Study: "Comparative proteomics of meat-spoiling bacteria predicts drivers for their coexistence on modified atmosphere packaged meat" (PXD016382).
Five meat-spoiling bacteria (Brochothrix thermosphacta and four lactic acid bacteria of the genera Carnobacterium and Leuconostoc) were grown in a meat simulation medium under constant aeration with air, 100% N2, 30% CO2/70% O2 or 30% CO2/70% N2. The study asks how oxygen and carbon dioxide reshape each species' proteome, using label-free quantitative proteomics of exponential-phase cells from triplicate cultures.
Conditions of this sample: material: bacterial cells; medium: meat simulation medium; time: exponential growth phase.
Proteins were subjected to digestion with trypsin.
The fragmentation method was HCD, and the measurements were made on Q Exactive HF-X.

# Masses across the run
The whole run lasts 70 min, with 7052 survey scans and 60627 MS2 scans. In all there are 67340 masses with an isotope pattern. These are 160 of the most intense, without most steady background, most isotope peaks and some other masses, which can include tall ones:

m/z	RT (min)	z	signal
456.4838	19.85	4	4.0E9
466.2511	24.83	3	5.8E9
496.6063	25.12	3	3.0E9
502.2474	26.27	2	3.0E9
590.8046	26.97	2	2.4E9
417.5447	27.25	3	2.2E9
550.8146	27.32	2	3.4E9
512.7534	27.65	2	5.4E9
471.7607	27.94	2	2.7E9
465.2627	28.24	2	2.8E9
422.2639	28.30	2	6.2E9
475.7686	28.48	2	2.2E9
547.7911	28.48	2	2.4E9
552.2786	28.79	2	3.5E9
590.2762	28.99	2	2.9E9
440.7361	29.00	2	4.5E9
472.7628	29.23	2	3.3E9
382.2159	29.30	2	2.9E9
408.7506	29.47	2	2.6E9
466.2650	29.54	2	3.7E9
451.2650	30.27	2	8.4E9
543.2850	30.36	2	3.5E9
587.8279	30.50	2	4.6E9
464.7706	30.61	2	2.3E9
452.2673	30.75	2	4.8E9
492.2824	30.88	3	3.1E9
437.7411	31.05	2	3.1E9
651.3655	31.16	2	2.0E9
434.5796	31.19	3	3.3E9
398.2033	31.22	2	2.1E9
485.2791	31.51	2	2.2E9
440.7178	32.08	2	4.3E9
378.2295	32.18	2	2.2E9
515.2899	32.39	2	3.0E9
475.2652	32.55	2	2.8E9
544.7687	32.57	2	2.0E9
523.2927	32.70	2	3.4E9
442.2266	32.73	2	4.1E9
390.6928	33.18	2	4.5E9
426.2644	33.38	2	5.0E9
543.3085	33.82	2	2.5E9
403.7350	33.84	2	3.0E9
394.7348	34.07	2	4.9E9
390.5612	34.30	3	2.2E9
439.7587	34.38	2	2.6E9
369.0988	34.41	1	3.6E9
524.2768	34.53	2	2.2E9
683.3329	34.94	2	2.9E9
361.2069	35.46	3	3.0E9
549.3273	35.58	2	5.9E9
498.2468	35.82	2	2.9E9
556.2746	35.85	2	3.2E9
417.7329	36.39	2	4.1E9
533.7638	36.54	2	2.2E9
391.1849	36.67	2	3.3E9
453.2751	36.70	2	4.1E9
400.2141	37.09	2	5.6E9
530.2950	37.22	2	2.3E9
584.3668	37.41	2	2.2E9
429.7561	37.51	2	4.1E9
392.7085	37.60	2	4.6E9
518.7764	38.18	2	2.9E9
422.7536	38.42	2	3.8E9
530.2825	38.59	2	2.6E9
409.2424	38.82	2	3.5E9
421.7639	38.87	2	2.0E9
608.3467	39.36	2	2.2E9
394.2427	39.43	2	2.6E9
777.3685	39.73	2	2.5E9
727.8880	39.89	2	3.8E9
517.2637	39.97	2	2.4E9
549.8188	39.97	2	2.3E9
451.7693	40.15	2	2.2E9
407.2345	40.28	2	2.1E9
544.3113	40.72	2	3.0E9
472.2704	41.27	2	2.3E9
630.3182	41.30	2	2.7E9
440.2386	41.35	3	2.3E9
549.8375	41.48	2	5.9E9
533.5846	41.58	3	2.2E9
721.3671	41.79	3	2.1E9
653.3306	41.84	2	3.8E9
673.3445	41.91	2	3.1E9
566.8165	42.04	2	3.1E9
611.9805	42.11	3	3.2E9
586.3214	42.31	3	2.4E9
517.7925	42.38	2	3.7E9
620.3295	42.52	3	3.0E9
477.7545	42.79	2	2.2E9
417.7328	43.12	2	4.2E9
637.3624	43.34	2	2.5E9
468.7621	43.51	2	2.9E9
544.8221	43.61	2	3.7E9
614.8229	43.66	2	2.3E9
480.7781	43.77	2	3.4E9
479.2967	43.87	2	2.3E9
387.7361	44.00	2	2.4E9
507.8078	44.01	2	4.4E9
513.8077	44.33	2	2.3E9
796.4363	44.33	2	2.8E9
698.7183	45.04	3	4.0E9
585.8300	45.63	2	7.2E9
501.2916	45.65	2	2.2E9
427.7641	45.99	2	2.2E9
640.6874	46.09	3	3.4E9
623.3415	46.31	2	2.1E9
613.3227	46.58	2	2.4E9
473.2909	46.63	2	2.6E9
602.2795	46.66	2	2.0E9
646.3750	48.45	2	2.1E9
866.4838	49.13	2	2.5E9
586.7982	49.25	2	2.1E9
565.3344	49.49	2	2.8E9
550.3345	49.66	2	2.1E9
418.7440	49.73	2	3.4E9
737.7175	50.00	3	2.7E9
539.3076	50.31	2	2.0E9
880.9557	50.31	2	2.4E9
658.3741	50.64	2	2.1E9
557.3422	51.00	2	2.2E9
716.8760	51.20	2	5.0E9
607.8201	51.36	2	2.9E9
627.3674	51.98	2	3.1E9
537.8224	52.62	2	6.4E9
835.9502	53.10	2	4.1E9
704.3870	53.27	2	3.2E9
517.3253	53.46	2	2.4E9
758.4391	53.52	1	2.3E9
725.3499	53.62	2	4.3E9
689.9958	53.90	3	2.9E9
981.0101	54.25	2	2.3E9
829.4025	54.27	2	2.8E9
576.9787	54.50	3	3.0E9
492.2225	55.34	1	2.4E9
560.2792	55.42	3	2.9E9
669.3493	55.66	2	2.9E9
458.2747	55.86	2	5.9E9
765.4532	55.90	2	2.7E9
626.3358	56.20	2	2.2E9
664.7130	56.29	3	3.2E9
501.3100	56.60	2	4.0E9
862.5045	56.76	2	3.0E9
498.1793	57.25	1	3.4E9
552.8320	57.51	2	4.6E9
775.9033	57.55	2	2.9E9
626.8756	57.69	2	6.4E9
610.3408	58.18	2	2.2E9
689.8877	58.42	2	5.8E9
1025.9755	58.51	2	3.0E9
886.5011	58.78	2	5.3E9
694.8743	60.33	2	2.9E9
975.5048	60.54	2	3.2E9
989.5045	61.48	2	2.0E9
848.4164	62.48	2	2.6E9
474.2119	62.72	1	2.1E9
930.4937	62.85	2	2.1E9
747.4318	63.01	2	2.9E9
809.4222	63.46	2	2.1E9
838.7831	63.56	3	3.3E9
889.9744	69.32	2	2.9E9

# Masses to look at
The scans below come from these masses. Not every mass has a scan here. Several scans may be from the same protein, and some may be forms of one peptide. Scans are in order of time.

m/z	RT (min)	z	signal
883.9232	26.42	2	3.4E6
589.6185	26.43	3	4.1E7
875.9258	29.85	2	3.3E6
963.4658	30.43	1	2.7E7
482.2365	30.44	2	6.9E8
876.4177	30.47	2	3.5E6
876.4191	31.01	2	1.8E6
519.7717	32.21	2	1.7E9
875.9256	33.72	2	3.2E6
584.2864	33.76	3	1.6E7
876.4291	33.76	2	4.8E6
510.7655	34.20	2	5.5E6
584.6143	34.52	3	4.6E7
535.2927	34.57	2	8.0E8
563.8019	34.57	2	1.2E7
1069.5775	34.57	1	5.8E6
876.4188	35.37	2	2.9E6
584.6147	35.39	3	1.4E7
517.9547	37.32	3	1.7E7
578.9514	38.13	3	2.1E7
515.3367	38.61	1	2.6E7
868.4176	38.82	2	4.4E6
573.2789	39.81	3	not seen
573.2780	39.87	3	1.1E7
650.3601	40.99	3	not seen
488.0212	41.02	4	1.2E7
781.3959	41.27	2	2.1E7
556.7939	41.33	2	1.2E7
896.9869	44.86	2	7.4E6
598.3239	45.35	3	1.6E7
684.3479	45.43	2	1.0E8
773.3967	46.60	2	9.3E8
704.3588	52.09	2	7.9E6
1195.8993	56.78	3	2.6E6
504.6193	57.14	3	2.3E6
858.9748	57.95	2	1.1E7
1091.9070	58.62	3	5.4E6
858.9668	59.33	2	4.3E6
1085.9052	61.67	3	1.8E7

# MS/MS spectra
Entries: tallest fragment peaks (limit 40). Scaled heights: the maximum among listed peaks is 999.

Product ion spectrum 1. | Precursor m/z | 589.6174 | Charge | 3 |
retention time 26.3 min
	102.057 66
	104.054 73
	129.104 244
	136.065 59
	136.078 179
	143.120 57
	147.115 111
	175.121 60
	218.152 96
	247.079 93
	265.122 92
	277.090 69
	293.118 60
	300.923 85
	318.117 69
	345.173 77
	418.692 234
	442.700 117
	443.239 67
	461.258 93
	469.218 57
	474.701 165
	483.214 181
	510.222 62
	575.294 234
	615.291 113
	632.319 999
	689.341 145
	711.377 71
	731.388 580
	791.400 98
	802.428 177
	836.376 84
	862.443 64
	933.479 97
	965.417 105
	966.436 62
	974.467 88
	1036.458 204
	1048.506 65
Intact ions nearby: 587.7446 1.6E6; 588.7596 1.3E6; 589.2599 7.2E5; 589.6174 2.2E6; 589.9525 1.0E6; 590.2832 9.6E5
Leading candidate: KGEM[+15.9949]INM[+15.9949]EAVGNGQTR
Match confidence: high, 90%
Source protein: Large ribosomal subunit assembly factor BipA (typA, A0AB35FWT7)
Assigned peaks: 102.06 immonium E, 104.05 immonium M, 175.12 y1, 277.09 int(EM[+15.9949]), 345.17 b6 2+, 418.69 b7 2+, 443.24 y4-H2O, 461.26 y4, 474.70 b8-NH3 2+, 483.21 b8 2+, 510.22 b9-NH3 2+, 575.29 b5, 615.29 y6-NH3, 632.32 y6, 689.34 b6, 731.39 y7, 802.43 y8, 836.38 b7, 965.42 b8, 1036.46 b9

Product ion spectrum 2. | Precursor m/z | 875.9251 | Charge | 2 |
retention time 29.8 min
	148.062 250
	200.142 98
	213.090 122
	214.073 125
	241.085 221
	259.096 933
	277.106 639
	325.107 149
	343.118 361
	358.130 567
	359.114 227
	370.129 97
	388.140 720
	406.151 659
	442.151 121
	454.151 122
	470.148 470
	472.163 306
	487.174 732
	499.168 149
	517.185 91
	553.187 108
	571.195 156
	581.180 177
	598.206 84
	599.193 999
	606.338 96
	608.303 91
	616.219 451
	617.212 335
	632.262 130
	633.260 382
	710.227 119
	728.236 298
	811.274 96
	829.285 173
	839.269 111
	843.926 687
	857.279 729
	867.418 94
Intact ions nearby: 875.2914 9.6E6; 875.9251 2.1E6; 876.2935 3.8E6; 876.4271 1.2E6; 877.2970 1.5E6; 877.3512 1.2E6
Leading candidate: KGEMINM[+15.9949]EAVGNGQTR
Match confidence: low, 45%
Other possibilities: KGEMINMESVGNGQTR - very low, 10%; KGEM[+15.9949]INMEAVGNGQTR - very low, 5%
Source protein: Large ribosomal subunit assembly factor BipA (typA, A0AB35FWT7), if the peptide is right
Assigned peaks for the first candidate: 867.42 prec-NH3 2+

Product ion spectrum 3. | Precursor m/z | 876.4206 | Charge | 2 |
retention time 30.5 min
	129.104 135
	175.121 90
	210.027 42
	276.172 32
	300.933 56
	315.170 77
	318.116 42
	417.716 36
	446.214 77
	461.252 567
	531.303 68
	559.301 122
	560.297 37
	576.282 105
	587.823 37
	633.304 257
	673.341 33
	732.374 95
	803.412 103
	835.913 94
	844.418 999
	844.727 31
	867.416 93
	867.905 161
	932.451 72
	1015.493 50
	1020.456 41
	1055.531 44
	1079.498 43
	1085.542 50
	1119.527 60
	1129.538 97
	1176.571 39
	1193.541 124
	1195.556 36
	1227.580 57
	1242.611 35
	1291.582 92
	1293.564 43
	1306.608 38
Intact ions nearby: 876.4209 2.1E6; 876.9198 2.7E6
Leading candidate: KGEMINM[+15.9949]EAVGN[+0.9840]GQTR
Match confidence: very high, 99%
Source protein: Large ribosomal subunit assembly factor BipA (typA, A0AB35FWT7)
Assigned peaks: 175.12 y1, 276.17 y2, 315.17 b3, 318.12 int(GEM), 446.21 b4, 461.25 y4, 531.30 a5, 559.30 b5, 576.28 y5, 633.30 y6, 673.34 b6, 732.37 y7, 803.41 y8, 844.42 prec-CH4SO 2+, 867.42 prec-H2O 2+, 867.91 prec-NH3 2+, 932.45 y9, 1015.49 y10-CH4SO, 1020.46 b9, 1055.53 b10-CH4SO, 1079.50 y10, 1119.53 b10, 1129.54 y11-CH4SO, 1176.57 b11, 1193.54 y11, 1227.58 b12-CH4SO, 1291.58 b12, 1306.61 y12

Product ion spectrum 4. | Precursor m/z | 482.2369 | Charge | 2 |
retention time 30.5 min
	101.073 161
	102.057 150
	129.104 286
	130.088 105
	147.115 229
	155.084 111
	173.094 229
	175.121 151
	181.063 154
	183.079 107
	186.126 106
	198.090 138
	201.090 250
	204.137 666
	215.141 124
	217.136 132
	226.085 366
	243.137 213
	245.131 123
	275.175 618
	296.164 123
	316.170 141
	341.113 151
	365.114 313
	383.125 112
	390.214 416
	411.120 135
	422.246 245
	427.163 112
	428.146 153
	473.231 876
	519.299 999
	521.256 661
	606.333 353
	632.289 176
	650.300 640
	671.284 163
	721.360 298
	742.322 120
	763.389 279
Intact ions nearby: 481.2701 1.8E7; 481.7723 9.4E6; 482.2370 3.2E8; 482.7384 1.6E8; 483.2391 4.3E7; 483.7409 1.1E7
Leading candidate: QNDSPFAGK
Match confidence: very high, 99%
Source protein: Large ribosomal subunit assembly factor BipA (typA, A0AB35FWT7)
Assigned peaks: 101.07 a1, 129.10 y1-H2O, 130.09 y1-NH3, 147.12 y1, 186.13 y2-H2O, 204.14 y2, 217.14 int(PF-CO), 226.09 b2-NH3, 245.13 int(PF), 275.18 y3, 316.17 int(PFA), 341.11 b3-NH3, 422.25 y4, 427.16 b4-H2O, 428.15 b4-NH3, 473.23 prec-H2O 2+, 519.30 y5, 606.33 y6, 671.28 b6-H2O, 721.36 y7, 742.32 b7-H2O

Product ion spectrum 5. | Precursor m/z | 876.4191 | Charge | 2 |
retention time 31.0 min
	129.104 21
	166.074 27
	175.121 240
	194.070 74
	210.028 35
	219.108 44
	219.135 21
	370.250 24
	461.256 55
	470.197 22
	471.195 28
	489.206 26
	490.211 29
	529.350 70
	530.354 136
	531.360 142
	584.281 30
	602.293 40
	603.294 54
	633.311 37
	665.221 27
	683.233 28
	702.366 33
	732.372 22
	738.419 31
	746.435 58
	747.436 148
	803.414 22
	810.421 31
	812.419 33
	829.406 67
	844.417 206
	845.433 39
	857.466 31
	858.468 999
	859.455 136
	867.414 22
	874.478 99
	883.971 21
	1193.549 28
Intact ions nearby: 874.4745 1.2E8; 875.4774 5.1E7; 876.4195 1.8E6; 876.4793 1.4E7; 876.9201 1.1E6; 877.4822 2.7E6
Leading candidate: KGEMINM[+15.9949]EAVGN[+0.9840]GQTR
Match confidence: very low, 35%
Other possibilities: KGEM[+15.9949]INMEAVGN[+0.9840]GQTR - very low, 20%
Localization is not certain.
Source protein: Large ribosomal subunit assembly factor BipA (typA, A0AB35FWT7), if the peptide is right
Assigned peaks for the first candidate: 175.12 y1, 732.37 y7, 803.41 y8, 867.41 prec-H2O 2+

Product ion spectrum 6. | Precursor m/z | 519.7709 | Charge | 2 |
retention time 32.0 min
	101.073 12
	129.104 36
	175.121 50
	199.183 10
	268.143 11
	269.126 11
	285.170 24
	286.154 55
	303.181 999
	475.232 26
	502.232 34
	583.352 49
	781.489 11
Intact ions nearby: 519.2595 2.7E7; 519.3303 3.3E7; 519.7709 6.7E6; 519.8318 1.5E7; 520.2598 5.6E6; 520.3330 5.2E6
Leading candidate: LDGTTQTFR
Match confidence: low, 60%
Source protein: Large ribosomal subunit assembly factor BipA (typA, A0AB35FWT7), if the peptide is right
Assigned peaks: 175.12 y1

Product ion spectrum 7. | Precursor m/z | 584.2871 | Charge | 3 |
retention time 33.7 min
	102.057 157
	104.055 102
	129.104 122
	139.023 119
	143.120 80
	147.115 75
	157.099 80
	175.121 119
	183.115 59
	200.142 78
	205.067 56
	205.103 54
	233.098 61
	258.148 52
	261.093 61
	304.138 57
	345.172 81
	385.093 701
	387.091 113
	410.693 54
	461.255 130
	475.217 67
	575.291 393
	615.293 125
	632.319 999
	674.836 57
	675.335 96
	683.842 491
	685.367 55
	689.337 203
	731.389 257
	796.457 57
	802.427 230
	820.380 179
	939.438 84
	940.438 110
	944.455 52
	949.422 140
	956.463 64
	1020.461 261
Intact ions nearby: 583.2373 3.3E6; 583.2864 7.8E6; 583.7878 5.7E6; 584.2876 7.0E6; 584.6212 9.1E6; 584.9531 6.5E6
Compared with scan 1, this peptide measures about 15.99 Da lighter. Recurring here: that scan's b5, b6, b6 2+, y1, y4, y6, y7 and y8. Moved by the same mass, divided by the ion's charge: scan 1's b7 to 820.38, b7 2+ to 410.69, b8 to 949.42, b8 2+ to 475.22, b9 to 1020.46.
Leading candidate: KGEM[+15.9949]INMEAVGNGQTR
Match confidence: very high, 98%
Source protein: Large ribosomal subunit assembly factor BipA (typA, A0AB35FWT7)
Assigned peaks: 102.06 immonium E, 104.06 immonium M, 129.10 int(VG-CO), 157.10 int(VG), 175.12 y1, 233.10 int(ME-CO), 261.09 int(ME), 345.17 b6 2+, 410.69 b7 2+, 461.26 y4, 475.22 b8 2+, 575.29 b5, 615.29 y6-NH3, 632.32 y6, 689.34 b6, 731.39 y7, 802.43 y8, 820.38 b7, 949.42 b8, 956.46 b9-CH4SO, 1020.46 b9

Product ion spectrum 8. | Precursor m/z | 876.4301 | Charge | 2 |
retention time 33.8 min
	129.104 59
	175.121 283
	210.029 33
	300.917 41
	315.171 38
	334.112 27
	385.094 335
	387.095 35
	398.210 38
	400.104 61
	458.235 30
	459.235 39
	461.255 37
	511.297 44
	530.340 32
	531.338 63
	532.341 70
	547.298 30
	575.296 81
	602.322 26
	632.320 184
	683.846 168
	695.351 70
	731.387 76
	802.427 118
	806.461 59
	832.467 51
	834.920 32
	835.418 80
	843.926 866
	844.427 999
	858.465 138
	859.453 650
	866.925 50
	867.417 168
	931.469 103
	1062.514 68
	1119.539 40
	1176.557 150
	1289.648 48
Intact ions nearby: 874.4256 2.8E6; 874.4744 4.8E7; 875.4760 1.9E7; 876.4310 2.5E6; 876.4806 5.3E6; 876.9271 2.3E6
Leading candidate: KGEM[+15.9949]INMEAVGNGQTR via the M+1 peak
Match confidence: very high, 99%
Source protein: Large ribosomal subunit assembly factor BipA (typA, A0AB35FWT7)
Assigned peaks: 175.12 y1, 315.17 b3, 334.11 int(GEM[+15.9949]), 398.21 b4-CH4SO, 461.26 y4, 511.30 b5-CH4SO, 547.30 a5, 575.30 b5, 632.32 y6, 731.39 y7, 802.43 y8, 843.93 prec-CH4SO 2+, 844.43 prec-CH4SO 2+ 13C, 866.93 prec-H2O 2+, 867.42 prec-NH3 2+, 931.47 y9, 1062.51 y10, 1119.54 b10, 1176.56 b11, 1289.65 y12

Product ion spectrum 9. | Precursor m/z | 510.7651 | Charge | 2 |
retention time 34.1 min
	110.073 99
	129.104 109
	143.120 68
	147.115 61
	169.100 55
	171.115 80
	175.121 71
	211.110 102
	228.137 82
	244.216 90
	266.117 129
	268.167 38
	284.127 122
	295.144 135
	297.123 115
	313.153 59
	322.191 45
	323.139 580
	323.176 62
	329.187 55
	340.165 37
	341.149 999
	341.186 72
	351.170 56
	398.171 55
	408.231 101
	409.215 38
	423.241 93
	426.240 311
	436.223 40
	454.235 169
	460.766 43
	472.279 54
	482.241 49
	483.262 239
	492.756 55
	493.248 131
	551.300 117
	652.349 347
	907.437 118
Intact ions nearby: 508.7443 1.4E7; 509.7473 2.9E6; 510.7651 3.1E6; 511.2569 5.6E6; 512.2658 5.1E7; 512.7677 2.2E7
Leading candidate: LD[-18.0106]GTTQTFR
Match confidence: moderate, 75%
Other possibilities: LDGT[-18.0106]TQTFR - very low, 10%
Localization is not certain.
Source protein: Large ribosomal subunit assembly factor BipA (typA, A0AB35FWT7)
Assigned peaks for the first candidate: 175.12 y1, 211.11 b2, 322.19 y2, 351.17 b4-H2O, 423.24 y3, 551.30 y4, 652.35 y5, 907.44 y8

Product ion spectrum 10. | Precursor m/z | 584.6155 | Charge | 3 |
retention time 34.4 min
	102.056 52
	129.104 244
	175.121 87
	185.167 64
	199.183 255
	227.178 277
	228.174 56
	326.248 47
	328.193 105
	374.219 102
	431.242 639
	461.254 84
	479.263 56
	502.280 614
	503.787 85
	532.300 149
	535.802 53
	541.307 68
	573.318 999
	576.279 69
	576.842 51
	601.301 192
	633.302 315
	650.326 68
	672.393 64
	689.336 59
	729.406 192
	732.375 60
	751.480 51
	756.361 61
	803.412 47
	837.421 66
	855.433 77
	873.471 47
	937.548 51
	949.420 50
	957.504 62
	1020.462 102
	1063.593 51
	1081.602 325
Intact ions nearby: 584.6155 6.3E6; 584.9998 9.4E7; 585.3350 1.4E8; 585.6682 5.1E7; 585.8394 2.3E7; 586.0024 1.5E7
The same neutral mass as scan 3, at another charge, but 4 min later. A modification may sit on another residue here, which would move the fragments between the two sites. The peaks in common include that scan's b9, y1, y4, y5, y6, y7 and y8.
Leading candidate: KGEM[+15.9949]INMEAVGN[+0.9840]GQTR
Match confidence: moderate, 80%
Other possibilities: KGEMINM[+15.9949]EAVGN[+0.9840]GQTR - very low, 5%
Localization is not certain.
Source protein: Large ribosomal subunit assembly factor BipA (typA, A0AB35FWT7)
Assigned peaks for the first candidate: 102.06 immonium E, 175.12 y1, 461.25 y4, 576.28 y5, 633.30 y6, 689.34 b6, 732.38 y7, 803.41 y8, 949.42 b8, 1020.46 b9

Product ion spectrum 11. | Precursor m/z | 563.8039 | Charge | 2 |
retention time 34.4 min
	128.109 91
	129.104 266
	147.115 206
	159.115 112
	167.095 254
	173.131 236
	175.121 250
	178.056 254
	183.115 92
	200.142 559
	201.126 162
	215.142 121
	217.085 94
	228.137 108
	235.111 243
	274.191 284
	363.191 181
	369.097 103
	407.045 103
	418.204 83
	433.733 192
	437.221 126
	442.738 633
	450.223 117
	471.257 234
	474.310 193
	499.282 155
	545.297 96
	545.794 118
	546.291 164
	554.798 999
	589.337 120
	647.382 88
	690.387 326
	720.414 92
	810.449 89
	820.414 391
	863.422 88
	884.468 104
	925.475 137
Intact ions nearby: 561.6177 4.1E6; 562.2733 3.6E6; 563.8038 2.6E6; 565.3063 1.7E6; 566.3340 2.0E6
Leading candidate: ELH[+57.0215]TDVSLR
Match confidence: moderate, 75%
Source protein: Large ribosomal subunit assembly factor BipA (typA, A0AB35FWT7), if the peptide is right
Assigned peaks: 175.12 y1, 215.14 a2, 433.73 y7-H2O 2+, 437.22 b3, 442.74 y7 2+, 474.31 y4, 499.28 y8 2+, 554.80 prec-H2O 2+, 589.34 y5, 690.39 y6, 884.47 y7

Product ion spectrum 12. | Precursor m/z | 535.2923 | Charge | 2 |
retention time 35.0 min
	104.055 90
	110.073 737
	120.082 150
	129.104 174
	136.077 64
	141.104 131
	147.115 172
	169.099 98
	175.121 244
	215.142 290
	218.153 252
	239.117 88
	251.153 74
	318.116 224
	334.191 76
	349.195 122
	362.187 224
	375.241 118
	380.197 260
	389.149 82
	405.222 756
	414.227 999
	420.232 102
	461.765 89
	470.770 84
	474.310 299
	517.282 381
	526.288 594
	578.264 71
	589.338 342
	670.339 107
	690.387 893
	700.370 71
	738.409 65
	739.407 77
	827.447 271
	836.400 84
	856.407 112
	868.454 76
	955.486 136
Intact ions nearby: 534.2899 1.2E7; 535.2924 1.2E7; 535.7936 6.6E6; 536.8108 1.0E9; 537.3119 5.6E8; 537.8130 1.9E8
Leading candidate: ELHTDVSLR
Match confidence: very high, 99%
Source protein: Large ribosomal subunit assembly factor BipA (typA, A0AB35FWT7)
Assigned peaks: 110.07 immonium H, 175.12 y1, 215.14 a2, 239.12 int(HT), 251.15 int(LH), 362.19 b3-H2O, 375.24 y3, 380.20 b3, 405.22 y7-H2O 2+, 414.23 y7 2+, 461.77 y8-H2O 2+, 470.77 y8 2+, 474.31 y4, 526.29 prec-H2O 2+, 578.26 b5-H2O, 589.34 y5, 690.39 y6, 827.45 y7

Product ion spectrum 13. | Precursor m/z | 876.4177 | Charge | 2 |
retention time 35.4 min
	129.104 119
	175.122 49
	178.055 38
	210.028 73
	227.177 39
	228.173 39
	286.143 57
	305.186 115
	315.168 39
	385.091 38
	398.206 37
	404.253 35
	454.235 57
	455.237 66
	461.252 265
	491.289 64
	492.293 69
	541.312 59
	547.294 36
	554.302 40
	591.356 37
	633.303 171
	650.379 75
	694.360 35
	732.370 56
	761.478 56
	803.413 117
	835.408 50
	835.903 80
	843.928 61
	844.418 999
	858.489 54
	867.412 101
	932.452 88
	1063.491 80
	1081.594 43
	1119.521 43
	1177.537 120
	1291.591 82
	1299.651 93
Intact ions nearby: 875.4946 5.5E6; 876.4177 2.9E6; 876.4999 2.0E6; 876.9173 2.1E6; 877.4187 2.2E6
The same precursor as scan 3, but 5 min later. A modification may sit on another residue here, which would move the fragments between the two sites. Shared peaks include that scan's b10, b12, y1, y4, y6, y7, y8 and y9.
Leading candidate: KGEM[+15.9949]INMEAVGN[+0.9840]GQTR
Match confidence: very high, 98%
Source protein: Large ribosomal subunit assembly factor BipA (typA, A0AB35FWT7)
Assigned peaks: 175.12 y1, 315.17 b3, 398.21 b4-CH4SO, 461.25 y4, 633.30 y6, 732.37 y7, 803.41 y8, 844.42 prec-CH4SO 2+, 867.41 prec-H2O 2+, 932.45 y9, 1063.49 y10, 1119.52 b10, 1177.54 y11, 1291.59 b12

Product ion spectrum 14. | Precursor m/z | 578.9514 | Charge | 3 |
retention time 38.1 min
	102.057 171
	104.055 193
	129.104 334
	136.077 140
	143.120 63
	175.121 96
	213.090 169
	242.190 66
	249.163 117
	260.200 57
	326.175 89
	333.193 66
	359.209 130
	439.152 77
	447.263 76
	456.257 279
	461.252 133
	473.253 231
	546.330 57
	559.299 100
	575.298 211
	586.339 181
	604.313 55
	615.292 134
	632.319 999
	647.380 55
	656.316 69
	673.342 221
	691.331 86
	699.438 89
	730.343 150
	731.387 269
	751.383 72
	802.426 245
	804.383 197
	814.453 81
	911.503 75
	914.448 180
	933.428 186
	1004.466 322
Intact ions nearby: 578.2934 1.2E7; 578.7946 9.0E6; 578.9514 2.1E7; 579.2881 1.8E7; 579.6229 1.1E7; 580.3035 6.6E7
Against scan 7, the neutral mass is about 16.01 Da lighter. The peaks in common include scan 7's y1, y4, y6, y7 and y8. Moved by the same mass: that scan's b6 to 673.34, b7 to 804.38, b8 to 933.43, b9 to 1004.47.
Leading candidate: KGEMINMEAVGNGQTR
Match confidence: high, 90%
Source protein: Large ribosomal subunit assembly factor BipA (typA, A0AB35FWT7)
Assigned peaks: 102.06 immonium E, 104.06 immonium M, 175.12 y1, 461.25 y4, 559.30 b5, 575.30 y5, 615.29 y6-NH3, 632.32 y6, 656.32 b6-NH3, 673.34 b6, 730.34 b14 2+, 731.39 y7, 802.43 y8, 804.38 b7, 914.45 y9-NH3, 933.43 b8, 1004.47 b9

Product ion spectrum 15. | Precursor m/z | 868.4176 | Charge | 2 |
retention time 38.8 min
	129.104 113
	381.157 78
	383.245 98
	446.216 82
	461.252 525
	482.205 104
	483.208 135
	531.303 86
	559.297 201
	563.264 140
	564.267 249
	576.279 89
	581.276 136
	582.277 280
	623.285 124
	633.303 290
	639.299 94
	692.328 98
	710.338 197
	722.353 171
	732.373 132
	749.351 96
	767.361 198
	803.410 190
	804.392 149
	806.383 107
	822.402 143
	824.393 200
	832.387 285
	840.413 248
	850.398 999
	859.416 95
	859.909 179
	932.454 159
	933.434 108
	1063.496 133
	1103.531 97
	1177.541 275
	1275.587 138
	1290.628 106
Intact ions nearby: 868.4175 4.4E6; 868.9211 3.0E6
Relative to scan 14, this peptide measures about 0.99 Da heavier. Shared peaks include that scan's b5, b8 and y4. Shifted by that mass: scan 14's y5 to 576.28, y6 to 633.30, y7 to 732.37, y8 to 803.41.
Leading candidate: KGEMINMEAVGN[+0.9840]GQTR
Match confidence: very high, 99%
Source protein: Large ribosomal subunit assembly factor BipA (typA, A0AB35FWT7)
Assigned peaks: 446.22 b4, 461.25 y4, 531.30 a5, 559.30 b5, 576.28 y5, 633.30 y6, 732.37 y7, 803.41 y8, 859.42 prec-H2O 2+, 859.91 prec-NH3 2+, 932.45 y9, 933.43 b8, 1063.50 y10, 1103.53 b10, 1177.54 y11, 1275.59 b12, 1290.63 y12

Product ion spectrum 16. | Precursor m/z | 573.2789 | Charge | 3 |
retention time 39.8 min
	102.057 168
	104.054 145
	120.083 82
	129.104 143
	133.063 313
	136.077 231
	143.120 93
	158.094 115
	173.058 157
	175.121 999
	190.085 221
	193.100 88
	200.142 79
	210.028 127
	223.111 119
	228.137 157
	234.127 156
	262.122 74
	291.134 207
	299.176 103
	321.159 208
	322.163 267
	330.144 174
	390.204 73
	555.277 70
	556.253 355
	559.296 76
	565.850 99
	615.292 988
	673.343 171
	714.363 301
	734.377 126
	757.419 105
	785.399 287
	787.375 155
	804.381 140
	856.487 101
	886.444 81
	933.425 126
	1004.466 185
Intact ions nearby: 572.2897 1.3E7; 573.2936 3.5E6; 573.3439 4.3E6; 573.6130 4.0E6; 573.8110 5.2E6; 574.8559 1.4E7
Leading candidate: KGEMINMEAVGN[-17.0265]GQTR
Match confidence: very low, 25%
Other possibilities: KGEMINMEAVGNGQ[-17.0265]TR - very low, 10%
Localization is not certain.
Source protein: Large ribosomal subunit assembly factor BipA (typA, A0AB35FWT7), if the peptide is right
Assigned peaks for the first candidate: 102.06 immonium E, 104.05 immonium M, 158.09 y1-NH3, 175.12 y1, 200.14 int(IN-CO), 228.14 int(IN), 559.30 b5, 615.29 y6, 673.34 b6, 714.36 y7, 785.40 y8, 804.38 b7, 933.43 b8, 1004.47 b9

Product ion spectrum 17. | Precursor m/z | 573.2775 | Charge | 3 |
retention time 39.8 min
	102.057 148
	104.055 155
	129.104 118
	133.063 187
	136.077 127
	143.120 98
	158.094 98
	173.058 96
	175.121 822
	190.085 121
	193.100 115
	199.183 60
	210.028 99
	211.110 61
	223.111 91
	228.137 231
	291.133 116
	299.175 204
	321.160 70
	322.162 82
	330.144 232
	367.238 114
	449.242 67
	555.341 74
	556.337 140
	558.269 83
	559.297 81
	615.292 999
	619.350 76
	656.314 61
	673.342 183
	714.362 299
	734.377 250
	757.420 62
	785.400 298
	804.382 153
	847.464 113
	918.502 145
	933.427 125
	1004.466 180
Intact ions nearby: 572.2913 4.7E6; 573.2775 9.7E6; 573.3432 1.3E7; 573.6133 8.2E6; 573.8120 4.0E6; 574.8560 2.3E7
Leading candidate: KGEMINMEAVGN[-17.0265]GQTR
Match confidence: low, 50%
Other possibilities: KGEMINMEAVGNGQ[-17.0265]TR - very low, 25%
Localization is not certain.
Source protein: Large ribosomal subunit assembly factor BipA (typA, A0AB35FWT7), if the peptide is right
Assigned peaks for the first candidate: 102.06 immonium E, 104.06 immonium M, 158.09 y1-NH3, 175.12 y1, 228.14 int(IN), 558.27 y5, 559.30 b5, 615.29 y6, 656.31 b6-NH3, 673.34 b6, 714.36 y7, 785.40 y8, 804.38 b7, 933.43 b8, 1004.47 b9

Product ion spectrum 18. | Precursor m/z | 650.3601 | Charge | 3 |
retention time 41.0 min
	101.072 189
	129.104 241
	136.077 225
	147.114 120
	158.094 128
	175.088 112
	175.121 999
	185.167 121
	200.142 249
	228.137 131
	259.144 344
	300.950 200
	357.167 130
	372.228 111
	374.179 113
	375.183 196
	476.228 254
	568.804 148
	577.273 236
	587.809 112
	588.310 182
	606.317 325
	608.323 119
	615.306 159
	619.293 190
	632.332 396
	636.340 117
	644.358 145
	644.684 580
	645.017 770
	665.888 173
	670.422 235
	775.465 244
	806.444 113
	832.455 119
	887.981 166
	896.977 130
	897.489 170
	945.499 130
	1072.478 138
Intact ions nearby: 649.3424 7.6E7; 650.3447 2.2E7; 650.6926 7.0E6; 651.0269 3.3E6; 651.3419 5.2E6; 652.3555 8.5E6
Leading candidate: REGFELQASRPQVIYR
Match confidence: high, 90%
Source protein: Large ribosomal subunit assembly factor BipA (typA, A0AB35FWT7)
Assigned peaks: 101.07 immonium Q, 136.08 immonium Y, 158.09 y1-NH3, 175.12 y1, 587.81 b10 2+, 619.29 b5, 636.34 b11 2+, 644.36 prec-H2O 3+, 644.68 prec-NH3 3+, 645.02 prec-NH3 3+ 13C, 665.89 y11 2+, 775.47 y6, 806.44 b14 2+, 832.46 y14 2+, 887.98 b15 2+, 896.98 y15 2+

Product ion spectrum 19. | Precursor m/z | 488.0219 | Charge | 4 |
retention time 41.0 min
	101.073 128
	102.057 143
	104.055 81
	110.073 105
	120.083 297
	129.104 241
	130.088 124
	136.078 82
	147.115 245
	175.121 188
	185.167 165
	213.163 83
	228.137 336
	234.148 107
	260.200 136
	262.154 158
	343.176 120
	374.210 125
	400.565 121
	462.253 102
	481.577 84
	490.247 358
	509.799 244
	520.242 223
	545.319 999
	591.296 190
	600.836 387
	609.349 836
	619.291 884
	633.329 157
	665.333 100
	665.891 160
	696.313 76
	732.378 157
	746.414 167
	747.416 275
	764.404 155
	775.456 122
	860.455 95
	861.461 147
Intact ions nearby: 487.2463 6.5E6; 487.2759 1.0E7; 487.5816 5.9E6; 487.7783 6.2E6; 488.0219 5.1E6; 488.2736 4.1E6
Same neutral mass as scan 18, at another charge and at about the same time. Shared peaks include scan 18's b5, y1, y6 and y11 2+.
Leading candidate: REGFELQASRPQVIYR
Match confidence: very high, 99%
Source protein: Large ribosomal subunit assembly factor BipA (typA, A0AB35FWT7)
Assigned peaks: 101.07 immonium Q, 102.06 immonium E, 120.08 immonium F, 136.08 immonium Y, 175.12 y1, 185.17 int(VI-CO), 213.16 int(VI), 228.14 int(QV), 343.18 b3, 462.25 a4, 490.25 b4, 509.80 y8 2+, 545.32 y9 2+, 591.30 a5, 600.84 y10-NH3 2+, 609.35 y10 2+, 619.29 b5, 665.89 y11 2+, 732.38 b6, 775.46 y6

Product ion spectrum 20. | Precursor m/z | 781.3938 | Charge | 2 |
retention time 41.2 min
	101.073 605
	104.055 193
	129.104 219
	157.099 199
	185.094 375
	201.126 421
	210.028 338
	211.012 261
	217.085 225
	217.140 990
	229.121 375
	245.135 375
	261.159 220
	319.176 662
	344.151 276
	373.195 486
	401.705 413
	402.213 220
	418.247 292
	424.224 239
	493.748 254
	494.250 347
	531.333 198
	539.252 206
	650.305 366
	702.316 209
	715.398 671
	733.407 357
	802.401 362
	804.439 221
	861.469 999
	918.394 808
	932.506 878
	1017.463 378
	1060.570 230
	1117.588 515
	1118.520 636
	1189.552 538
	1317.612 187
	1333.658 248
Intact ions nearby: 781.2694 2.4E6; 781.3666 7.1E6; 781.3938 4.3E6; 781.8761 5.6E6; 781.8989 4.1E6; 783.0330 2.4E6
Leading candidate: VEDTGQAGAW[+15.9949]LVSGR
Match confidence: high, 90%
Source protein: Large ribosomal subunit assembly factor BipA (typA, A0AB35FWT7)
Assigned peaks: 101.07 immonium Q, 201.13 a2, 229.12 b2, 319.18 y3, 344.15 b3, 418.25 y4, 531.33 y5, 715.40 y6-H2O, 733.41 y6, 804.44 y7, 861.47 y8, 932.51 y9, 1060.57 y10, 1117.59 y11, 1333.66 y13

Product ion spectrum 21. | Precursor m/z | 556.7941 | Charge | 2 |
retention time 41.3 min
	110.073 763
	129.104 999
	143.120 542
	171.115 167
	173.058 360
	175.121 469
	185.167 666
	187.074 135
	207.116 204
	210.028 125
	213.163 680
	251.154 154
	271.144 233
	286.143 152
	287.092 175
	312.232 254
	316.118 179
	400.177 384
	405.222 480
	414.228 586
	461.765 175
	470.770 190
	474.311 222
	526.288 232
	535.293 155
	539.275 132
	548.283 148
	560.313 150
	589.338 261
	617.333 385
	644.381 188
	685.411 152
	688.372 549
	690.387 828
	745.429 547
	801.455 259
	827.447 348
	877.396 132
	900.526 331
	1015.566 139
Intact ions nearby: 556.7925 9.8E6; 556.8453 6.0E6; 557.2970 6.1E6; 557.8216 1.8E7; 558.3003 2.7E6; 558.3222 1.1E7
Compared with scan 12, the neutral mass is about 43.00 Da heavier. Recurring here: that scan's y1, y4, y5, y6, y7, y7 2+ and y8 2+.
Leading candidate: [+43.0058]-ELHTDVSLR
Match confidence: high, 90%
Source protein: Large ribosomal subunit assembly factor BipA (typA, A0AB35FWT7)
Assigned peaks: 110.07 immonium H, 173.06 b1, 175.12 y1, 286.14 b2, 405.22 y7-H2O 2+, 414.23 y7 2+, 461.77 y8-H2O 2+, 470.77 y8 2+, 474.31 y4, 548.28 prec-NH3 2+, 589.34 y5, 690.39 y6, 827.45 y7

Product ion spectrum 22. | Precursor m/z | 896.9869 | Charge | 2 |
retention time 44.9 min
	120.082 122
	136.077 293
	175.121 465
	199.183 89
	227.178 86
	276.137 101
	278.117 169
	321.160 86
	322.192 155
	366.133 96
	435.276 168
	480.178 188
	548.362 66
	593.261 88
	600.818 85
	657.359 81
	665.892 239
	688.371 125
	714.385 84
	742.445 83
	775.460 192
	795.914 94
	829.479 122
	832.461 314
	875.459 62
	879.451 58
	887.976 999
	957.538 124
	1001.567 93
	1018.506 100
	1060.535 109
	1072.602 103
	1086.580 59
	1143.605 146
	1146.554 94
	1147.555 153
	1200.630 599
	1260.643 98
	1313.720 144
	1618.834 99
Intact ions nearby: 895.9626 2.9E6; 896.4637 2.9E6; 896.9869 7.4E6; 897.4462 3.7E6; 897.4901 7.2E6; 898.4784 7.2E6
Compared with scan 18, this peptide measures about 156.10 Da lighter. The peaks in common include that scan's y1, y6, y11 2+ and y14 2+.
Leading candidate: EGFELQASRPQVIYR
Match confidence: high, 90%
Source protein: Large ribosomal subunit assembly factor BipA (typA, A0AB35FWT7)
Assigned peaks: 120.08 immonium F, 136.08 immonium Y, 175.12 y1, 321.16 y2-NH3, 665.89 y11 2+, 775.46 y6, 832.46 y14 2+, 887.98 prec-H2O 2+, 1001.57 y8-NH3, 1018.51 b9, 1072.60 y9-NH3, 1618.83 b14
Likely also present: SDYNLGGEQSGHIIFR/2 at m/z 896.95, with 322.19 y2, 366.13 b3, 435.28 y3, 480.18 b4, 548.36 y4, 593.26 b5, 742.45 y6, 829.48 y7, 957.54 y8, 1086.58 y9, 1143.61 y10, 1200.63 y11, 1313.72 y12

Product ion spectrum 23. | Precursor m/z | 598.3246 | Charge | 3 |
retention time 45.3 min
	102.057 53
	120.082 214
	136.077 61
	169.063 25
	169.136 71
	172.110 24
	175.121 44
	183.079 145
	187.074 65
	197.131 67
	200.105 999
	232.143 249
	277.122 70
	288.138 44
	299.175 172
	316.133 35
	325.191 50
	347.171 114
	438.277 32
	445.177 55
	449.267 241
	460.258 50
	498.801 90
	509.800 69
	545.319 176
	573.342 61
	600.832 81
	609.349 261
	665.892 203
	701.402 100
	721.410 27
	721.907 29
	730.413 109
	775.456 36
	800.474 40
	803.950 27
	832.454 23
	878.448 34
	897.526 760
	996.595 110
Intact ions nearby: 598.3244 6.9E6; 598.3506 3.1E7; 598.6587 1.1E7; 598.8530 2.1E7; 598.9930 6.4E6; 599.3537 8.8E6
Same neutral mass as scan 22, in a different charge state and at about the same time. The peaks in common include scan 22's y1, y6, y11 2+ and y14 2+.
Leading candidate: EGFELQASRPQVIYR
Match confidence: very high, 99%
Source protein: Large ribosomal subunit assembly factor BipA (typA, A0AB35FWT7)
Assigned peaks: 102.06 a1, 120.08 immonium F, 136.08 immonium Y, 169.06 b2-H2O, 175.12 y1, 187.07 b2, 316.13 b3-H2O, 325.19 int(PQV), 438.28 int(PQVI), 445.18 b4-H2O, 509.80 y8 2+, 545.32 y9 2+, 600.83 y10-NH3 2+, 609.35 y10 2+, 665.89 y11 2+, 721.41 y12-H2O 2+, 721.91 y12-NH3 2+, 730.41 y12 2+, 775.46 y6, 803.95 y13 2+, 832.45 y14 2+

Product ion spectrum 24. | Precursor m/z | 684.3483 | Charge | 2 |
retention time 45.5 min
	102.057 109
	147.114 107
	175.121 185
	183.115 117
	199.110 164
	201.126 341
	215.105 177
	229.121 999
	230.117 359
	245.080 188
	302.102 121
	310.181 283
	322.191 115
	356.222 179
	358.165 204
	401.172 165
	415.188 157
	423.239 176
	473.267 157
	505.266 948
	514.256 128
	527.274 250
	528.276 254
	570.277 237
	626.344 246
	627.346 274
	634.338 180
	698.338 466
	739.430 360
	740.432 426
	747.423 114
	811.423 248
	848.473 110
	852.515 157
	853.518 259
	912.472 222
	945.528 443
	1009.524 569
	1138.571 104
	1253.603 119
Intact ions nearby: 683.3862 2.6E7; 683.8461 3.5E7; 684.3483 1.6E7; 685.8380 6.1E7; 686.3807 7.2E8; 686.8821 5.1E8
Leading candidate: IDEPTLQM[+15.9949]TFR via the M+1 peak
Match confidence: very high, 99%
Source protein: Large ribosomal subunit assembly factor BipA (typA, A0AB35FWT7)
Assigned peaks: 102.06 immonium E, 175.12 y1, 199.11 int(PT), 201.13 a2, 229.12 b2, 245.08 int(DE), 322.19 y2, 358.17 b3, 423.24 y3, 473.27 y8-CH4SO 2+, 505.27 y8 2+, 570.28 y4, 634.34 y5-CH4SO, 698.34 y5, 747.42 y6-CH4SO, 811.42 y6, 848.47 y7-CH4SO, 912.47 y7, 945.53 y8-CH4SO, 1009.52 y8, 1138.57 y9, 1253.60 y10

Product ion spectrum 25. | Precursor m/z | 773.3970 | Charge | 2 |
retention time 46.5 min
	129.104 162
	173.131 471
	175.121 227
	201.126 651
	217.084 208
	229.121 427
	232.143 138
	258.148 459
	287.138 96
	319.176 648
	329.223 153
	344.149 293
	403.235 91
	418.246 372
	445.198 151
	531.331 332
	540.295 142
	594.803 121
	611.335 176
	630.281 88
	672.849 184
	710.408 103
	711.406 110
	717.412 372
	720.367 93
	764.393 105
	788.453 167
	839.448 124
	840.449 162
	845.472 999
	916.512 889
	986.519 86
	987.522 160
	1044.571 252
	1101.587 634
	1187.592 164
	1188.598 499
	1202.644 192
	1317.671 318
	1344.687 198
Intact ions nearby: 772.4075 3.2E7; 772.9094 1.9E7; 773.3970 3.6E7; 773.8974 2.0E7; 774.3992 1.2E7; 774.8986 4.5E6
Relative to scan 20, the neutral mass is about 15.99 Da lighter. Shared peaks include scan 20's b2, b3, y3, y4 and y5. Shifted by that mass: scan 20's y6 to 717.41, y7 to 788.45, y8 to 845.47, y9 to 916.51, y10 to 1044.57.
Leading candidate: VEDTGQAGAWLVSGR
Match confidence: very high, 99%
Source protein: Large ribosomal subunit assembly factor BipA (typA, A0AB35FWT7)
Assigned peaks: 175.12 y1, 201.13 a2, 217.08 int(DT), 229.12 b2, 232.14 y2, 287.14 int(TGQ), 319.18 y3, 344.15 b3, 418.25 y4, 445.20 b4, 531.33 y5, 630.28 b6, 717.41 y6, 764.39 prec-H2O 2+, 788.45 y7, 845.47 y8, 916.51 y9, 1044.57 y10, 1101.59 y11, 1202.64 y12, 1317.67 y13
Likely also present: SIGVSNFEVAHLDR/2 at m/z 772.41, with 258.15 b3, 403.24 y3, 540.30 y4, 611.34 y5, 710.41 y6, 839.45 y7, 986.52 y8, 1187.59 y10

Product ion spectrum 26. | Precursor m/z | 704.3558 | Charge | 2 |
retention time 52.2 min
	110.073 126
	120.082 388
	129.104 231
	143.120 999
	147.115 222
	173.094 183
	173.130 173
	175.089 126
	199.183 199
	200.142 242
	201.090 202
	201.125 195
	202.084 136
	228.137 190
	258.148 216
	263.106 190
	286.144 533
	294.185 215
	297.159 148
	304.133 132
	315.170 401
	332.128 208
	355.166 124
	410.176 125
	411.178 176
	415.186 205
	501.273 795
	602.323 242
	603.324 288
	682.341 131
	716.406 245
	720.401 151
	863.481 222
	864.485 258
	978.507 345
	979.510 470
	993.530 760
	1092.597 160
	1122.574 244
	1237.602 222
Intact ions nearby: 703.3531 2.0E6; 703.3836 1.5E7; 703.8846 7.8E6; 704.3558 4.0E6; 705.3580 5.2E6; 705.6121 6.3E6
Leading candidate: [+57.0215]-IDEPTLQMTFR
Match confidence: very low, 35%
Source protein: Large ribosomal subunit assembly factor BipA (typA, A0AB35FWT7), if the peptide is right
Assigned peaks: 120.08 immonium F, 143.12 a1, 258.15 a2, 286.14 b2, 415.19 b3, 682.34 y5, 993.53 y8, 1122.57 y9, 1237.60 y10

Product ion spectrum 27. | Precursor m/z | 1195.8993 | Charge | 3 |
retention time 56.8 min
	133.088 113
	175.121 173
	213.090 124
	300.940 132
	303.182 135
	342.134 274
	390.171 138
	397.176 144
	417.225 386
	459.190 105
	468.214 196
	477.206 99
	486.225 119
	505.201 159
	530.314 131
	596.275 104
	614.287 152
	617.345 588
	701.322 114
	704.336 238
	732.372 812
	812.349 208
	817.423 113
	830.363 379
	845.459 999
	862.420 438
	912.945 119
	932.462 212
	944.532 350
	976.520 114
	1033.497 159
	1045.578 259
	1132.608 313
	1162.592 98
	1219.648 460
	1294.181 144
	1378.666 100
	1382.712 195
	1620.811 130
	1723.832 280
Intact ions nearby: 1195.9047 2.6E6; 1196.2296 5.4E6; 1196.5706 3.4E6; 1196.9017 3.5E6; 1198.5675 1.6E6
Leading candidate: EIDGAQSEPYESVQIDTPDEYSSTVIDSLNQR
Match confidence: very high, 99%
Source protein: Large ribosomal subunit assembly factor BipA (typA, A0AB35FWT7)
Assigned peaks: 175.12 y1, 213.09 int(PD), 303.18 y2, 342.13 int(PDE), 390.17 int(EPY), 397.18 b4-H2O, 417.23 y3, 468.21 b5-H2O, 477.21 int(SEPY), 486.23 b5, 505.20 int(PDEY), 530.31 y4, 596.28 b6-H2O, 614.29 b6, 617.35 y5, 701.32 b7, 704.34 int(PYESVQ), 732.37 y6, 812.35 b8-H2O, 830.36 b8, 845.46 y7, 862.42 y15 2+, 912.95 y16 2+, 944.53 y8, 1045.58 y9, 1132.61 y10, 1219.65 y11, 1378.67 y24 2+, 1382.71 y12, 1723.83 y15

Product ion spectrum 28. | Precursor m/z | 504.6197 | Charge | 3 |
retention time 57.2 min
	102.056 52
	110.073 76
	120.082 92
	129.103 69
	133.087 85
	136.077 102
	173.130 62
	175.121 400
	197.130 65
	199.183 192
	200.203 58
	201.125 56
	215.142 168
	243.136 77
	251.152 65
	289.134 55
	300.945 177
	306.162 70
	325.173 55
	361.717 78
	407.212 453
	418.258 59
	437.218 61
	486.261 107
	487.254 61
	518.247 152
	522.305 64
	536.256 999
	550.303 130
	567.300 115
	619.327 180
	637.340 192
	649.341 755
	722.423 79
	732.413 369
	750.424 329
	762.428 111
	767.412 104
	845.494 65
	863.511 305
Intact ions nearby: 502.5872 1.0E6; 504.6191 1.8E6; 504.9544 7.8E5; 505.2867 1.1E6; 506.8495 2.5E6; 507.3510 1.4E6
Leading candidate: GELHLSILIETMR
Match confidence: very high, 99%
Source protein: Large ribosomal subunit assembly factor BipA (typA, A0AB35FWT7)
Assigned peaks: 102.06 immonium E, 110.07 immonium H, 173.13 int(LS-CO), 175.12 y1, 201.13 int(LS), 215.14 int(EL-CO), 243.14 int(EL), 251.15 int(LH), 289.13 y2-NH3, 306.16 y2, 325.17 y5 2+, 407.21 y3, 437.22 b4, 518.25 y4-H2O, 536.26 y4, 550.30 b5, 619.33 b6-H2O, 637.34 b6, 649.34 y5, 722.42 a7, 732.41 b7-H2O, 750.42 b7, 762.43 y6, 845.49 b8-H2O, 863.51 b8

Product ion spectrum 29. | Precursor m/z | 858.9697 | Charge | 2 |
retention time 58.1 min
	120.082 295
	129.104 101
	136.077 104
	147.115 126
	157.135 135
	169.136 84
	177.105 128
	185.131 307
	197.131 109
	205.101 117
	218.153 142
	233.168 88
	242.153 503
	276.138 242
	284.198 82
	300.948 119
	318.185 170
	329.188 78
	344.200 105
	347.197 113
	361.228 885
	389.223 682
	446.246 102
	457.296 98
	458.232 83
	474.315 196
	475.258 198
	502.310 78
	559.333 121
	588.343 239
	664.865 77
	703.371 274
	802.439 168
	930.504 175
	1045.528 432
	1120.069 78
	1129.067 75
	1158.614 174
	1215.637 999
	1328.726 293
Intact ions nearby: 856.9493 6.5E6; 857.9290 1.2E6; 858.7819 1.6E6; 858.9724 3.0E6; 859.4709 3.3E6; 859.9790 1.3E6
Leading candidate: LAGFIGLDQVDIQEAK
Match confidence: very high, 99%
Source protein: Large ribosomal subunit assembly factor BipA (typA, A0AB35FWT7)
Assigned peaks: 120.08 immonium F, 129.10 y1-H2O, 147.12 y1, 157.14 a2, 177.11 int(GF-CO), 185.13 b2, 205.10 int(GF), 218.15 y2, 242.15 b3, 276.14 int(AGF), 284.20 int(IGL), 318.19 int(GFI), 329.19 y3-H2O, 347.20 y3, 361.23 a4, 389.22 b4, 458.23 y4-NH3, 474.32 a5, 475.26 y4, 502.31 b5, 559.33 b6, 588.34 y5, 664.87 y12 2+, 703.37 y6, 802.44 y7, 930.50 y8, 1045.53 y9, 1158.61 y10, 1215.64 y11, 1328.73 y12

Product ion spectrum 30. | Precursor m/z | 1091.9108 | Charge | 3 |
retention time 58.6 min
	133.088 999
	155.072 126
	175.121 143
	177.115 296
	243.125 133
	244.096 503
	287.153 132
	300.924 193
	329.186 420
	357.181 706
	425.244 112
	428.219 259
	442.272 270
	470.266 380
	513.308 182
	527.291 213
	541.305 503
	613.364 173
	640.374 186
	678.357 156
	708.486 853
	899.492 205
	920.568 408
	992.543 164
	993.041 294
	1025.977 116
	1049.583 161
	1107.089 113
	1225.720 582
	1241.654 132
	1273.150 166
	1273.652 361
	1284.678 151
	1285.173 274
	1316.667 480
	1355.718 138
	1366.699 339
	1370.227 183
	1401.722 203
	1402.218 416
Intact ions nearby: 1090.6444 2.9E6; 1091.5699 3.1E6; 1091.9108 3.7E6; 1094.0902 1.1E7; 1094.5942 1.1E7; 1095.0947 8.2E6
Leading candidate: AGDLIAVSGM[+15.9949]EDISVGETVADPAHPDPLPILR via the M+2 peak
Match confidence: high, 90%
Source protein: Large ribosomal subunit assembly factor BipA (typA, A0AB35FWT7)
Assigned peaks: 175.12 y1, 244.10 b3, 329.19 a4, 357.18 b4, 442.27 a5, 470.27 b5, 513.31 a6, 541.31 b6, 613.36 y11 2+, 640.37 b7, 708.49 y6, 899.49 y17 2+, 920.57 y8, 992.54 y19 2+, 993.04 y19 2+ 13C, 1225.72 y11, 1273.15 y24 2+, 1273.65 y24 2+ 13C, 1316.67 y25 2+, 1401.72 y27 2+, 1402.22 y27 2+ 13C

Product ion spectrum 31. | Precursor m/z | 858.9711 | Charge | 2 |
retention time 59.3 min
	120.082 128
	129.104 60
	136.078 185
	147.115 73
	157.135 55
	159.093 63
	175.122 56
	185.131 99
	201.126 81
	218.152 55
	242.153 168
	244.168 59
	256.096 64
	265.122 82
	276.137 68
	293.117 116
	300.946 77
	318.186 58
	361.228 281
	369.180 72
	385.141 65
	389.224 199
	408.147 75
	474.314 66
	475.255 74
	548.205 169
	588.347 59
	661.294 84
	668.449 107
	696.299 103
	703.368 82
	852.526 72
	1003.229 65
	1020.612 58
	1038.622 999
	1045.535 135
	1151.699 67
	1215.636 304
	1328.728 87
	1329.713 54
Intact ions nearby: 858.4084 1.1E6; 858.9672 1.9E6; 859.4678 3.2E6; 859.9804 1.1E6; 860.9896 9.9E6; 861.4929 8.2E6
Same precursor as scan 29. Shared peaks include that scan's y1, y2, y4, y5, y6, y9, y11 and y12.
Leading candidate: LAGFIGLDQVDIQEAK
Match confidence: very high, 99%
Source protein: Large ribosomal subunit assembly factor BipA (typA, A0AB35FWT7)
Assigned peaks: 120.08 immonium F, 129.10 y1-H2O, 147.12 y1, 157.14 a2, 185.13 b2, 201.13 y2-NH3, 218.15 y2, 242.15 b3, 276.14 int(AGF), 318.19 int(GFI), 361.23 a4, 389.22 b4, 475.26 y4, 588.35 y5, 703.37 y6, 1045.54 y9, 1215.64 y11, 1328.73 y12

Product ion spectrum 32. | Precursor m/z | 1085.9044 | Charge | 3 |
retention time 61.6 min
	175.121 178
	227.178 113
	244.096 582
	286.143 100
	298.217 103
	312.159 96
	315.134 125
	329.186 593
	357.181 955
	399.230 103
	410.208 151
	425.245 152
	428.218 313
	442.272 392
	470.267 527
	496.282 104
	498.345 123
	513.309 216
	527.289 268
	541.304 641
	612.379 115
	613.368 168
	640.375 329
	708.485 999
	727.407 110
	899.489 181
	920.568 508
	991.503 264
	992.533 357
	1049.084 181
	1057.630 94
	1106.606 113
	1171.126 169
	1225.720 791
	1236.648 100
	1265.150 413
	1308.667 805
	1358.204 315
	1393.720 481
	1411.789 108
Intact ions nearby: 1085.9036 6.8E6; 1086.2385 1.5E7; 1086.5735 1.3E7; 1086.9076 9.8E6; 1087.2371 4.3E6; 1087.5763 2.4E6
Leading candidate: AGDLIAVSGMEDISVGETVADPAHPDPLPILR
Match confidence: very high, 99%
Source protein: Large ribosomal subunit assembly factor BipA (typA, A0AB35FWT7)
Assigned peaks: 175.12 y1, 227.18 int(LI), 244.10 b3, 286.14 int(GDL), 298.22 int(LIA), 329.19 a4, 357.18 b4, 399.23 int(GDLI), 442.27 a5, 470.27 b5, 498.35 y4, 513.31 a6, 541.30 b6, 612.38 a7, 613.37 y11 2+, 640.38 b7, 708.49 y6, 727.41 b8, 899.49 y17 2+, 920.57 y8, 992.53 y19 2+, 1049.08 y20 2+, 1057.63 y9, 1106.61 y21 2+, 1171.13 y22 2+, 1225.72 y11, 1236.65 y23 2+, 1265.15 y24 2+, 1308.67 y25 2+, 1358.20 y26 2+, 1393.72 y27 2+, 1411.79 y13

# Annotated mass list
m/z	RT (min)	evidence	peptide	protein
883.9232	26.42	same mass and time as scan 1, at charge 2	KGEM[+15.9949]INM[+15.9949]EAVGNGQTR	typA
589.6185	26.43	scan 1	KGEM[+15.9949]INM[+15.9949]EAVGNGQTR	typA
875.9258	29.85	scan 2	KGEMINM[+15.9949]EAVGNGQTR (only a guess)	typA, if the peptide is right
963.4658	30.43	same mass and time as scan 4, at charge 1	QNDSPFAGK	typA
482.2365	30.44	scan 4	QNDSPFAGK	typA
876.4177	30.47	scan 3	KGEMINM[+15.9949]EAVGN[+0.9840]GQTR	typA
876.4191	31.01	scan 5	KGEMINM[+15.9949]EAVGN[+0.9840]GQTR (only a guess)	typA, if the peptide is right
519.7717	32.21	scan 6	LDGTTQTFR (uncertain)	typA, if the peptide is right
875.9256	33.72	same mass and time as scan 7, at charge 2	KGEM[+15.9949]INMEAVGNGQTR	typA
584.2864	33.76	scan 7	KGEM[+15.9949]INMEAVGNGQTR	typA
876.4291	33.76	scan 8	KGEM[+15.9949]INMEAVGNGQTR via the M+1 peak	typA
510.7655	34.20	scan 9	LD[-18.0106]GTTQTFR (site uncertain)	typA
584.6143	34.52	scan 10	KGEM[+15.9949]INMEAVGN[+0.9840]GQTR (site uncertain)	typA
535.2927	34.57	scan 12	ELHTDVSLR	typA
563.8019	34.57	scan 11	ELH[+57.0215]TDVSLR (uncertain)	typA, if the peptide is right
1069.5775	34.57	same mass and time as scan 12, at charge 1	ELHTDVSLR	typA
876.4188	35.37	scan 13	KGEM[+15.9949]INMEAVGN[+0.9840]GQTR	typA
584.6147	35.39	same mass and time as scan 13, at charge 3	KGEM[+15.9949]INMEAVGN[+0.9840]GQTR	typA
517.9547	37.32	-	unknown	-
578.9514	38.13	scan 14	KGEMINMEAVGNGQTR	typA
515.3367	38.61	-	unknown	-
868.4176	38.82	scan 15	KGEMINMEAVGN[+0.9840]GQTR	typA
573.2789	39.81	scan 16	KGEMINMEAVGN[-17.0265]GQTR (only a guess)	typA, if the peptide is right
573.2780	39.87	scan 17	KGEMINMEAVGN[-17.0265]GQTR (only a guess)	typA, if the peptide is right
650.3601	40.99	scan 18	REGFELQASRPQVIYR	typA
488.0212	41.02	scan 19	REGFELQASRPQVIYR	typA
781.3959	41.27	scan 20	VEDTGQAGAW[+15.9949]LVSGR	typA
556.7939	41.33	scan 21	[+43.0058]-ELHTDVSLR	typA
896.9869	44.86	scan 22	EGFELQASRPQVIYR	typA
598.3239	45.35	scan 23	EGFELQASRPQVIYR	typA
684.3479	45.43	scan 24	IDEPTLQM[+15.9949]TFR via the M+1 peak	typA
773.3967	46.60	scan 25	VEDTGQAGAWLVSGR	typA
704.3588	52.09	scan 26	[+57.0215]-IDEPTLQMTFR (only a guess)	typA, if the peptide is right
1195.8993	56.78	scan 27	EIDGAQSEPYESVQIDTPDEYSSTVIDSLNQR	typA
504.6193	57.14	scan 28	GELHLSILIETMR	typA
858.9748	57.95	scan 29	LAGFIGLDQVDIQEAK	typA
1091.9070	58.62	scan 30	AGDLIAVSGM[+15.9949]EDISVGETVADPAHPDPLPILR via the M+2 peak	typA
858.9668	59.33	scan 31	LAGFIGLDQVDIQEAK	typA
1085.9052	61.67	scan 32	AGDLIAVSGMEDISVGETVADPAHPDPLPILR	typA

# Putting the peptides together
- Scans 1, 3, 4, 7, 8, 9, 10, 12, 13, 14, 15, 18, 19, 20, 21, 22, 23, 24, 25, 27, 28, 29, 30, 31 and 32: 12 peptides of Large ribosomal subunit assembly factor BipA (typA, A0AB35FWT7). These scans cover residues 246-254, 258-325 and 342-442 of its 613 residues. Scans 2, 5, 6, 11, 16, 17 and 26 may belong here too.